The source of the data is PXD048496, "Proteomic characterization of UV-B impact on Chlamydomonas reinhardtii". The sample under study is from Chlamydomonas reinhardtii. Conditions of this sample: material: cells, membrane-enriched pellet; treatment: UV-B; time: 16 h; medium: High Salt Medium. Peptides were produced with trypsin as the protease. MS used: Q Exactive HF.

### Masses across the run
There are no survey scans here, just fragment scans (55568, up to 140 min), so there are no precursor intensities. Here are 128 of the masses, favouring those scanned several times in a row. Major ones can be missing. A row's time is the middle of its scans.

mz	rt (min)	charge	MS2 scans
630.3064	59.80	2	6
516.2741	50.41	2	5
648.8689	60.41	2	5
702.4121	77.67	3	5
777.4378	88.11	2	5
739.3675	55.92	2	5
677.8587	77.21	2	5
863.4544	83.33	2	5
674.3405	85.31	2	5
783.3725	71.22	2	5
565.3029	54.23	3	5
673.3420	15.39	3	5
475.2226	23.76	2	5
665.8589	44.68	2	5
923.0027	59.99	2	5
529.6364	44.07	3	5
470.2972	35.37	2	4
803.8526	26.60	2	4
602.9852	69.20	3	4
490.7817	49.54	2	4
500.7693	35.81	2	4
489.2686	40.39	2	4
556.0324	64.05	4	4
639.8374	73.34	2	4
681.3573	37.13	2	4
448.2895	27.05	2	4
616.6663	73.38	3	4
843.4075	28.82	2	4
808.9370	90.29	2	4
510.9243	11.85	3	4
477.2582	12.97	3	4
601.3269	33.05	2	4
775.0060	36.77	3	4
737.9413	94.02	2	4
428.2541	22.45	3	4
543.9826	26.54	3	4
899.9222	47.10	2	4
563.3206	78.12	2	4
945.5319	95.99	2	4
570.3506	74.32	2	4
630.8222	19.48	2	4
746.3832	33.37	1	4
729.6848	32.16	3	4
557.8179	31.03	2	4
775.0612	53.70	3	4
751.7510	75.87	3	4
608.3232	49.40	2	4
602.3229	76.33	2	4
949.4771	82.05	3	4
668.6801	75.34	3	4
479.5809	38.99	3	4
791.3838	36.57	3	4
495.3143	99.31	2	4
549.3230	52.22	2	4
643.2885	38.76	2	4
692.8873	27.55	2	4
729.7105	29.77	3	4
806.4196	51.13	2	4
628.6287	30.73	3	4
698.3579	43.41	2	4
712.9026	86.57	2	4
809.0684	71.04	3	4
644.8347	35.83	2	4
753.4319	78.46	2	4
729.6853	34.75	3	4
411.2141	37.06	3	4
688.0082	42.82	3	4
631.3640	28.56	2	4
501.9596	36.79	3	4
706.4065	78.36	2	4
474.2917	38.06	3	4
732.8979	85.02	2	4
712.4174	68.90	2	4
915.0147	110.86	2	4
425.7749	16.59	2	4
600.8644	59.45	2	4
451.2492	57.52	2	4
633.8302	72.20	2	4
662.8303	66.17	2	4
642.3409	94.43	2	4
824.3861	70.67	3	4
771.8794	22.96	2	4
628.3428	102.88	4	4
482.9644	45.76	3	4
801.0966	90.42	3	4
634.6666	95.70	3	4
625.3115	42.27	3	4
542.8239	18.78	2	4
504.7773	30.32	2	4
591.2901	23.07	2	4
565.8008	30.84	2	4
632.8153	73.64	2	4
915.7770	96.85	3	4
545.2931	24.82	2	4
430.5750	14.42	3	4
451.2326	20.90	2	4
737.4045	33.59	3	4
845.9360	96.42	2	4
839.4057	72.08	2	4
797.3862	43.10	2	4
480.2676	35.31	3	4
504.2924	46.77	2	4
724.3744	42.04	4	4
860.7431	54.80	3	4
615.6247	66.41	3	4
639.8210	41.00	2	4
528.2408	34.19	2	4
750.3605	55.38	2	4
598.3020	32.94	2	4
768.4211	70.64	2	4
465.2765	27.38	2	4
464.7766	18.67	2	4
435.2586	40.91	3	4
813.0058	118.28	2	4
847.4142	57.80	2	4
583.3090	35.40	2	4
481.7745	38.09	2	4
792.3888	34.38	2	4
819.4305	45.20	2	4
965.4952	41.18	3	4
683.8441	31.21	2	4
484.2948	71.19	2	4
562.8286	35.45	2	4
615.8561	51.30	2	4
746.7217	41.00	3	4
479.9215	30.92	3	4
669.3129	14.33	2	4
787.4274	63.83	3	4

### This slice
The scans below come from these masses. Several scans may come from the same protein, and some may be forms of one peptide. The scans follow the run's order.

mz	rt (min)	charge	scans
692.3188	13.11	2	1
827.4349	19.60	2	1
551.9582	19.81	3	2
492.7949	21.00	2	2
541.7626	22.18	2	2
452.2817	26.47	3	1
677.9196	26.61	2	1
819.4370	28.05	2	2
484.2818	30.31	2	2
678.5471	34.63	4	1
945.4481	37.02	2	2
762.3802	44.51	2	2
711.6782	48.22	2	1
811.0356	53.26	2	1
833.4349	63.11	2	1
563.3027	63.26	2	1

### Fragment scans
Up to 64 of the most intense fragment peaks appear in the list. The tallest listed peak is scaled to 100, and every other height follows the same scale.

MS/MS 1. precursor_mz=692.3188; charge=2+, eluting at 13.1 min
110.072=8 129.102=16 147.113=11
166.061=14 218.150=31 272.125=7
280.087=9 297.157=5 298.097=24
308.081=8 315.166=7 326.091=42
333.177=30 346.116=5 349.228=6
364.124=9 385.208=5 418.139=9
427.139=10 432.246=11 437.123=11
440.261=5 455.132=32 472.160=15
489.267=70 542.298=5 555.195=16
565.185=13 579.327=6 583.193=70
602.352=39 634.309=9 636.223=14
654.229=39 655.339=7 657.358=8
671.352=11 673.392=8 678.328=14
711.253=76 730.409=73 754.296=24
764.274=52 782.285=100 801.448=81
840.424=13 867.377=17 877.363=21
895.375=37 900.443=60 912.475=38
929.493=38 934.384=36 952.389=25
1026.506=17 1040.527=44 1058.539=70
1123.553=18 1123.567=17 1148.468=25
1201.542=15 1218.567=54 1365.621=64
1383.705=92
Suggested sequence: (fo)-HC(cam)EQAGAIGVDAK (good, 90%)
Source protein: Large ribosomal subunit protein uL1 (RPL10A, Q9SW75)
Interpreted peaks: b(7) at 782.285, y(9) at 801.448, b(6) at 711.253, y(8) at 730.409, y(5) at 489.267, b(4) at 583.193, y(11) at 1058.539, y(12) at 1218.567, b(7)-H2O at 764.274, y(11)-H2O at 1040.527, b(2) at 326.091, b(5) at 654.229, y(6) at 602.352, y(10)-NH3 at 912.475, b(8) at 895.375, b(9)-H2O at 934.384, b(3) at 455.132, y(2) at 218.150, y(3) at 333.177, b(9) at 952.389, b(11)-H2O at 1148.468, a(2) at 298.097, a(7) at 754.296, b(8)-H2O at 877.363, a(8) at 867.377, a(4) at 555.195, y(1)-H2O at 129.102, y(12)-NH3 at 1201.542, b(1) at 166.061, b(5)-H2O at 636.223, b(4)-H2O at 565.185, y(1) at 147.113, y(4) at 432.246, b(3)-H2O at 437.123, a(3) at 427.139, C(cam)EQ internal at 418.139, y(7) at 673.392, H immonium at 110.072, b(2)-H2O at 308.081, y(3)-H2O at 315.166, GVD internal at 272.125, IGVD internal at 385.208

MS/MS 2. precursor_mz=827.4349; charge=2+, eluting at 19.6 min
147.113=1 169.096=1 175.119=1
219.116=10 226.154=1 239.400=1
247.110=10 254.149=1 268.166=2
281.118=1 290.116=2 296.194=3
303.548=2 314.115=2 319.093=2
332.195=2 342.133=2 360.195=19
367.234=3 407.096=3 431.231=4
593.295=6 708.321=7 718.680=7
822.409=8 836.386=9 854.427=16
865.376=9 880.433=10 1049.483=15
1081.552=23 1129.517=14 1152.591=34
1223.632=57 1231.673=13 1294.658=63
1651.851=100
Suggested sequence: M(ox)VLAAAGAVNHDELVK (good, 90%)
Source protein: mitochondrial processing peptidase (CHLRE_12g523850v5, A8J5P7)
Interpreted peaks: y(13) at 1294.658, y(12) at 1223.632, y(11) at 1152.591, y(10) at 1081.552, b(3) at 360.195, y(7) at 854.427, a(2) at 219.116, b(2) at 247.110, b(4) at 431.231, b(3)-CH4SO at 296.194, b(4)-CH4SO at 367.234, a(3) at 332.195, y(1) at 147.113

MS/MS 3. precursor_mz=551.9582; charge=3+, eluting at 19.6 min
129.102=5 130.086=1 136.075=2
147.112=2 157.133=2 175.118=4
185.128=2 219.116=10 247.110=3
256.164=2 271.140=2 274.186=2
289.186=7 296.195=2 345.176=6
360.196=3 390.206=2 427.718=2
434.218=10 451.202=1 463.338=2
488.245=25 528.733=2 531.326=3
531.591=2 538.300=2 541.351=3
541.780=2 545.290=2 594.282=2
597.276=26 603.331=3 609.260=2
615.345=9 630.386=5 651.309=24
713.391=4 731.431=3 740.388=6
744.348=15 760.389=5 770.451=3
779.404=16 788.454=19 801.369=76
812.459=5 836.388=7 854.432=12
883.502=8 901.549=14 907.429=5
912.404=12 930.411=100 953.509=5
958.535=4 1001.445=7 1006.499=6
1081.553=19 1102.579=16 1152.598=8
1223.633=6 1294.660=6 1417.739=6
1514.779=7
The same neutral mass as scan 2, at another charge and at about the same time. Recurring here: scan 2's b(2), b(3), y(1), y(7), y(10), y(11), y(12) and y(13).
Suggested sequence: M(ox)VLAAAGAVNHDELVK (good, 90%)
Source protein: mitochondrial processing peptidase (CHLRE_12g523850v5, A8J5P7)
Interpreted peaks: y(10) at 1081.553, y(7) at 854.432, a(2) at 219.116, y(11) at 1152.598, y(12) at 1223.633, y(13) at 1294.660, y(6) at 740.388, y(8) at 953.509, y(1)-H2O at 129.102, b(3) at 360.196, y(5) at 603.331, b(2) at 247.110, y(1) at 147.112, y(7)++ at 427.718, b(3)-CH4SO at 296.195, y(1)-NH3 at 130.086

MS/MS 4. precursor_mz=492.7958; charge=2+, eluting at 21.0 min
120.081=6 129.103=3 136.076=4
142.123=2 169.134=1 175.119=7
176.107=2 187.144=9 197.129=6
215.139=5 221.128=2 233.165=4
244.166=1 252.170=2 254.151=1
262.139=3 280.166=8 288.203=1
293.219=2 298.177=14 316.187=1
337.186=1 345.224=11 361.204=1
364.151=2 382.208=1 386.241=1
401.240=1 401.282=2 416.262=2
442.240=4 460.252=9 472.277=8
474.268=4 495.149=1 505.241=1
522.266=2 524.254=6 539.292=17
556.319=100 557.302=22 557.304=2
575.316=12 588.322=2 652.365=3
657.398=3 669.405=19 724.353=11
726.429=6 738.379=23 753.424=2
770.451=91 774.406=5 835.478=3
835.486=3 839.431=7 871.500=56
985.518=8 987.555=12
Suggested sequence: ITTLPNGLR (firm, 99%)
Source protein: mitochondrial processing peptidase (CHLRE_12g523850v5, A8J5P7)
Interpreted peaks: y(5) at 556.319, y(7) at 770.451, y(8) at 871.500, y(6) at 669.405, y(5)-NH3 at 539.292, b(3)-H2O at 298.177, y(3) at 345.224, a(2) at 187.144, y(1) at 175.119, b(2)-H2O at 197.129, b(2) at 215.139, y(4)-NH3 at 442.240, y(7)-NH3 at 753.424, LPNG internal at 382.208, y(2) at 288.203, b(3) at 316.187

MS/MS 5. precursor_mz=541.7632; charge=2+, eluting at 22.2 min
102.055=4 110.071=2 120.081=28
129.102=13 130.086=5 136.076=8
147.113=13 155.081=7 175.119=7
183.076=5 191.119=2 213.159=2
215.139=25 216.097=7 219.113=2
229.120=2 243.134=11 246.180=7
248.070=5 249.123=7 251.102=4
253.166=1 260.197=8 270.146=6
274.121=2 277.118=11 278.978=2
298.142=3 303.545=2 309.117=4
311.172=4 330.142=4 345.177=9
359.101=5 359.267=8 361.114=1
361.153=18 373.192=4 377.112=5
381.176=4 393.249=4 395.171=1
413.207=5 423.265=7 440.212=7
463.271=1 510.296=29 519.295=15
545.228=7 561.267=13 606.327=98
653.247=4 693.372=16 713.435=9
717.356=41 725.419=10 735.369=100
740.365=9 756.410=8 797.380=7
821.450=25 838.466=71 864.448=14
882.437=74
Suggested sequence: EAFESC(cam)LVK (firm, 99%)
Source protein: CobW C-terminal domain-containing protein (CHLRE_16g692901v5, A0A2K3CSE2)
Interpreted peaks: y(6) at 735.369, y(5) at 606.327, y(7) at 882.437, y(6)-H2O at 717.356, F immonium at 120.081, SC(cam)L internal at 361.153, y(4) at 519.295, y(1) at 147.113, y(1)-H2O at 129.102, FE internal at 277.118, y(3) at 359.267, FE-CO internal at 249.123, y(2) at 246.180, y(1)-NH3 at 130.086, ESC(cam) internal at 377.112, ESC(cam)-H2O internal at 359.101, b(2)-H2O at 183.076, SC(cam) internal at 248.070, b(3)-H2O at 330.142, a(1) at 102.055, C(cam)LV internal at 373.192, AF-CO internal at 191.119, C(cam)L internal at 274.121, AF internal at 219.113, LV internal at 213.159

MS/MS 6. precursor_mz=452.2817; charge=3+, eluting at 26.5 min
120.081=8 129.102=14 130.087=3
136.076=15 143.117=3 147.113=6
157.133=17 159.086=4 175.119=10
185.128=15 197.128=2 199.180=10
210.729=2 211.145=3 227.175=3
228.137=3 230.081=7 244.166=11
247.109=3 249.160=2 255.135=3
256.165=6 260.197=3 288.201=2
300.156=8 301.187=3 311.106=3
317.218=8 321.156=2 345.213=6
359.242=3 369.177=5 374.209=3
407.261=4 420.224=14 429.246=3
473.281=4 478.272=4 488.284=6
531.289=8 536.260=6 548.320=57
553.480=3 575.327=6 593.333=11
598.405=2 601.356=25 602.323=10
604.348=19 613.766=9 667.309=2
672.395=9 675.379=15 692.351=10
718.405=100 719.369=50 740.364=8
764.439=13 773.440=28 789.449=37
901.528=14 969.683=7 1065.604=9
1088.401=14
Suggested sequence: LLINKTDLVTPK (good, 90%)
Source protein: CobW C-terminal domain-containing protein (CHLRE_16g692901v5, A0A2K3CSE2)
Interpreted peaks: y(7) at 773.440, y(8) at 901.528, y(1)-H2O at 129.102, y(2) at 244.166, a(2) at 199.180, y(6) at 672.395, y(1) at 147.113, y(3) at 345.213, y(1)-NH3 at 130.087, b(2) at 227.175

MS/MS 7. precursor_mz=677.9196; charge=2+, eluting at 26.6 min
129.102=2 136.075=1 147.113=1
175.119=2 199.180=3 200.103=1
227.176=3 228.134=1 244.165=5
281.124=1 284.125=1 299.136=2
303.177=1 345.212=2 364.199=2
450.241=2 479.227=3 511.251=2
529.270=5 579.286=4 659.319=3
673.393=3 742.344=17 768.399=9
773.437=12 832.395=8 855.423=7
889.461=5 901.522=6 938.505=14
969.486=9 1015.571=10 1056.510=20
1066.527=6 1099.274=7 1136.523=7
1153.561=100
Same neutral mass as scan 6, at another charge and at about the same time. The peaks in common include scan 6's b(2), y(1), y(2), y(3), y(7) and y(8).
Suggested sequence: LLINKTDLVTPK (good, 90%)
Source protein: CobW C-terminal domain-containing protein (CHLRE_16g692901v5, A0A2K3CSE2)
Interpreted peaks: y(7) at 773.437, y(9) at 1015.571, y(8) at 901.522, y(2) at 244.165, a(2) at 199.180, b(2) at 227.176, y(1)-H2O at 129.102, y(3) at 345.212, y(1) at 147.113
Looks chimeric with: AQPSNIYEFGAR, charge 2, m/z 676.83; its peaks: y(1) at 175.119, b(2) at 200.103, y(3) at 303.177, y(4) at 450.241, y(5) at 579.286, y(6) at 742.344, y(9) at 1056.510, y(10) at 1153.561

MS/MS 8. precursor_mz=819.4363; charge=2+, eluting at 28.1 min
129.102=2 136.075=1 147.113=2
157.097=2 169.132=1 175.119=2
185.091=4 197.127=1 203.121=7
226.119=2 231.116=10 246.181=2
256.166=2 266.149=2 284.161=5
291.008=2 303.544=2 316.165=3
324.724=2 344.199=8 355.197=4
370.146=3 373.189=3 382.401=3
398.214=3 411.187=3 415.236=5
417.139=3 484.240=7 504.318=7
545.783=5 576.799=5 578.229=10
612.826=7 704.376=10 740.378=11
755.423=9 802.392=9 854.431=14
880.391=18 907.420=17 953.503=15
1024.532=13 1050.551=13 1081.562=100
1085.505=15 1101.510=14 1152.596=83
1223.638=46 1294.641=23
Relative to scan 3, the neutral mass is about 15.99 Da lighter. Shared peaks include that scan's y(1), y(7), y(8), y(10), y(11) and y(12). Shifted by that mass: that scan's b(2) to 231.116, b(3) to 344.199.
Suggested sequence: MVLAAAGAVNHDELVK (firm, 99%)
Source protein: mitochondrial processing peptidase (CHLRE_12g523850v5, A8J5P7)
Interpreted peaks: y(10) at 1081.562, y(11) at 1152.596, y(12) at 1223.638, y(8) at 953.503, y(7) at 854.431, y(9) at 1024.532, y(14)++ at 704.376, b(2) at 231.116, b(3) at 344.199, a(2) at 203.121, b(4) at 415.236, y(11)++ at 576.799, LAA internal at 256.166, y(1)-H2O at 129.102, y(1) at 147.113, y(2) at 246.181

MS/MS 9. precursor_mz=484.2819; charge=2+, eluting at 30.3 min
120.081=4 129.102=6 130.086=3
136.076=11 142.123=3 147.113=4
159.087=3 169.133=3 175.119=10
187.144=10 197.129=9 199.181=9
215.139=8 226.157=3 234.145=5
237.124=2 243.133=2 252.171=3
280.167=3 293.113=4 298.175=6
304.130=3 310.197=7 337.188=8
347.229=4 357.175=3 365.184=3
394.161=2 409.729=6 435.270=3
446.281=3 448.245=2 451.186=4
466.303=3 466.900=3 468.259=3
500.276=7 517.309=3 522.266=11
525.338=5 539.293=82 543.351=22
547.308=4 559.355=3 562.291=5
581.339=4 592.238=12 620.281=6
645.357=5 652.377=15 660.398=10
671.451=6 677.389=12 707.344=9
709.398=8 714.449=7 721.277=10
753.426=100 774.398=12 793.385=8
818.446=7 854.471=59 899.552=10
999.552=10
Relative to scan 4, this peptide measures about 17.03 Da lighter. Shared peaks include scan 4's b(2) and y(1). Shifted by that mass: that scan's y(5) to 539.293, y(6) to 652.377, y(7) to 753.426, y(8) to 854.471.
Suggested sequence: ITTLPN(-nh3)GLR (fair, 70%)
Source protein: mitochondrial processing peptidase (CHLRE_12g523850v5, A8J5P7), if the peptide is right
Interpreted peaks: y(7) at 753.426, y(5) at 539.293, y(8) at 854.471, y(6) at 652.377, y(5)-NH3 at 522.266, y(1) at 175.119, a(2) at 187.144, b(2)-H2O at 197.129, b(2) at 215.139, b(3)-H2O at 298.175, LPN(-nh3)G internal at 365.184

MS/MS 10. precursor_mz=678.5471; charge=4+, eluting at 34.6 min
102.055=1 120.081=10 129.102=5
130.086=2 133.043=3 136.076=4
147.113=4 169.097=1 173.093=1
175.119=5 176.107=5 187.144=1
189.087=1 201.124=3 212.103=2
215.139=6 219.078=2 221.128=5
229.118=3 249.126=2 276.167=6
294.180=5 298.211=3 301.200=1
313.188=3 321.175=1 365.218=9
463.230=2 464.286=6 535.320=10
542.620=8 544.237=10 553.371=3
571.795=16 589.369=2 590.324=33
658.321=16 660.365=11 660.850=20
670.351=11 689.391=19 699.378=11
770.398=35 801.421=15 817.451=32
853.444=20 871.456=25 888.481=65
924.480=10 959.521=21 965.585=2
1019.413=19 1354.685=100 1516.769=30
Suggested sequence: FTGSYVHDRFPDASEC(cam)C(cam)M(ox)AVAFK (good, 90%)
Source protein: mitochondrial processing peptidase (CHLRE_12g523850v5, A8J5P7)
Interpreted peaks: F immonium at 120.081, y(5) at 535.320, y(3) at 365.218, y(4) at 464.286, y(2) at 294.180, a(2) at 221.128, y(1)-H2O at 129.102, y(1) at 147.113, Y immonium at 136.076, C(cam) immonium at 133.043, b(2) at 249.126, y(1)-NH3 at 130.086, E immonium at 102.055
Looks chimeric with: REEEILTAQAAQVSSQIR, charge 3, m/z 677.03; its peaks: y(1) at 175.119, b(4) at 544.237, y(5) at 590.324, y(6) at 689.391, b(6) at 770.398, y(7) at 817.451, b(7) at 871.456, y(9) at 959.521

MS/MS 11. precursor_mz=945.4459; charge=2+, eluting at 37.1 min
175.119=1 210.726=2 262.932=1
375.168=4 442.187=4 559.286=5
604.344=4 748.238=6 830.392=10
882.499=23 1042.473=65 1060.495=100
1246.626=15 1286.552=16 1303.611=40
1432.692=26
Suggested sequence: LASD(-h2o)AFGSVPDEDAATSVR (speculative, 25%); else LAS(-h2o)DAFGSVPDEDAATSVR (speculative, 10%)
The site of the modification is ambiguous.
Source protein: mitochondrial processing peptidase (CHLRE_12g523850v5, A8J5P7), if the peptide is right
Interpreted peaks (best match): y(10) at 1060.495, b(11) at 1042.473, y(13) at 1303.611, y(14)-H2O at 1432.692, b(13) at 1286.552, b(9) at 830.392, y(6) at 604.344, y(1) at 175.119

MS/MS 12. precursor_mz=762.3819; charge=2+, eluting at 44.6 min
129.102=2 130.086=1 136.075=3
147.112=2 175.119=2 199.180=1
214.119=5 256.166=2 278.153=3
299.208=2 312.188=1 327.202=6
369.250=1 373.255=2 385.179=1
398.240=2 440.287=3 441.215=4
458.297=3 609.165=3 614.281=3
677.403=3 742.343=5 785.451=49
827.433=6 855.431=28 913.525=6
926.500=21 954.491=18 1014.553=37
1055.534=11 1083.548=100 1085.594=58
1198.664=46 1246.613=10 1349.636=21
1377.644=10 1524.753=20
Suggested sequence: (fo)-SINRDQLVEYMK (fair, 70%)
Source protein: mitochondrial processing peptidase (CHLRE_12g523850v5, A8J5P7), if the peptide is right
Interpreted peaks: b(9) at 1083.548, b(7) at 855.431, a(8) at 926.500, b(8) at 954.491, b(10) at 1246.613, b(11) at 1377.644, a(7) at 827.433, b(6) at 742.343, y(3) at 441.215, Y immonium at 136.075, y(2) at 278.153, b(5) at 614.281, y(1)-H2O at 129.102, y(1) at 147.112, y(1)-NH3 at 130.086

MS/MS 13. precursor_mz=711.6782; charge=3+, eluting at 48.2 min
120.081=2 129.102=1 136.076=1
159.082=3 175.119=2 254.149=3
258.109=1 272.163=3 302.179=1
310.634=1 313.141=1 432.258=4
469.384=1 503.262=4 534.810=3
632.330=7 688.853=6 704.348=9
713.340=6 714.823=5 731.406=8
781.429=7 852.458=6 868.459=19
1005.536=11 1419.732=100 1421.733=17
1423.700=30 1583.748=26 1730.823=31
Suggested sequence: ASLMFFQDSTHHVAESIGR (firm, 99%)
Source protein: mitochondrial processing peptidase (CHLRE_12g523850v5, A8J5P7)
Interpreted peaks: y(15) at 1730.823, y(14) at 1583.748, y(8) at 868.459, y(9) at 1005.536, y(7) at 731.406, y(6) at 632.330, y(4) at 432.258, y(9)++ at 503.262, b(3)-H2O at 254.149, b(3) at 272.163, y(1) at 175.119, F immonium at 120.081

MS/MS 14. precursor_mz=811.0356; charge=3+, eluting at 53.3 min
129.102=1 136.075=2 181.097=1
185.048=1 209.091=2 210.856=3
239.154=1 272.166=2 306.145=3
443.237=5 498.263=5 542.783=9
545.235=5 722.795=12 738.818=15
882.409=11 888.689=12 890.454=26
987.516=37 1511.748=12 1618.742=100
Suggested sequence: KSWADEAEEEDGPPPGFDDIVK (tentative, 60%)
Source protein: RNA helicase (CHLRE_06g306850v5, A0A2K3DRJ8), if the peptide is right
Interpreted peaks: y(9) at 987.516, y(8) at 890.454, b(13)++ at 722.795, y(10)++ at 542.783, y(1)-H2O at 129.102

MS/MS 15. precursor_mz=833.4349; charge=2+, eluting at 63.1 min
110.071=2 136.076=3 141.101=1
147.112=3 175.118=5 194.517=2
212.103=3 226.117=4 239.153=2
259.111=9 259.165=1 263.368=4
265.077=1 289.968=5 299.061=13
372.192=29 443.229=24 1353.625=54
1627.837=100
Suggested sequence: (fo)-MVLAAAGAVNHDELVK (tentative, 40%)
Source protein: mitochondrial processing peptidase (CHLRE_12g523850v5, A8J5P7), if the peptide is right
Interpreted peaks: b(3) at 372.192, b(4) at 443.229, b(2) at 259.111, y(1) at 147.112, H immonium at 110.071

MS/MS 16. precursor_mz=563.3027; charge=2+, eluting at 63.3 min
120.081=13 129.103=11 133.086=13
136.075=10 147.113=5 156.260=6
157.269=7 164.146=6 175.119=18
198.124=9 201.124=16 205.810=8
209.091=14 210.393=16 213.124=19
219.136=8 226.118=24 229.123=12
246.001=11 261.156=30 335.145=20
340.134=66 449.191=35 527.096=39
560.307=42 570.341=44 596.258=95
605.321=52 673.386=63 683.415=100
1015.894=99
Suggested sequence: (pyro)-QPMLLEAVNK (firm, 99%)
Source protein: Peroxisomal biogenesis factor 11 (CHLRE_06g263300v5, A0A2K3DMT5)
Interpreted peaks: b(3) at 340.134, y(6) at 673.386, y(5) at 560.307, y(2) at 261.156, b(2) at 209.091, y(1)-H2O at 129.103, y(1) at 147.113

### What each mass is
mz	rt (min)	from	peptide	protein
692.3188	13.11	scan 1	(fo)-HC(cam)EQAGAIGVDAK	RPL10A
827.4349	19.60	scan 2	M(ox)VLAAAGAVNHDELVK	mitochondrial processing peptidase (A8J5P7)
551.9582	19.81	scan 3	M(ox)VLAAAGAVNHDELVK	mitochondrial processing peptidase (A8J5P7)
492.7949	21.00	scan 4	ITTLPNGLR	mitochondrial processing peptidase (A8J5P7)
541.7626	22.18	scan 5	EAFESC(cam)LVK	CobW C-terminal domain-containing protein (A0A2K3CSE2)
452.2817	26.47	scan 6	LLINKTDLVTPK	CobW C-terminal domain-containing protein (A0A2K3CSE2)
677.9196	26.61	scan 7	LLINKTDLVTPK	CobW C-terminal domain-containing protein (A0A2K3CSE2)
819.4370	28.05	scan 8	MVLAAAGAVNHDELVK	mitochondrial processing peptidase (A8J5P7)
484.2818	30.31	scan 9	ITTLPN(-nh3)GLR (uncertain)	mitochondrial processing peptidase (A8J5P7), if the peptide is right
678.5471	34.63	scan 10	FTGSYVHDRFPDASEC(cam)C(cam)M(ox)AVAFK	mitochondrial processing peptidase (A8J5P7)
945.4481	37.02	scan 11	LASD(-h2o)AFGSVPDEDAATSVR (only a guess)	mitochondrial processing peptidase (A8J5P7), if the peptide is right
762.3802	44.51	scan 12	(fo)-SINRDQLVEYMK (uncertain)	mitochondrial processing peptidase (A8J5P7), if the peptide is right
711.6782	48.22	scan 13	ASLMFFQDSTHHVAESIGR	mitochondrial processing peptidase (A8J5P7)
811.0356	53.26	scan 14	KSWADEAEEEDGPPPGFDDIVK (uncertain)	RNA helicase (A0A2K3DRJ8), if the peptide is right
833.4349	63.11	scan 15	(fo)-MVLAAAGAVNHDELVK (only a guess)	mitochondrial processing peptidase (A8J5P7), if the peptide is right
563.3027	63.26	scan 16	(pyro)-QPMLLEAVNK	Peroxisomal biogenesis factor 11 (A0A2K3DMT5)

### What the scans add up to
- Scans 2, 3, 4, 8, 10 and 13: 4 peptides of mitochondrial processing peptidase (CHLRE_12g523850v5, A8J5P7). These scans cover residues 61-69, 241-256, 285-307 and 412-430 of its 495 residues. Scans 9, 11, 12 and 15 may belong here too.
- Scans 5, 6 and 7: 2 peptides of CobW C-terminal domain-containing protein (CHLRE_16g692901v5, A0A2K3CSE2). These scans cover residues 246-257 and 500-508 of its 518 residues.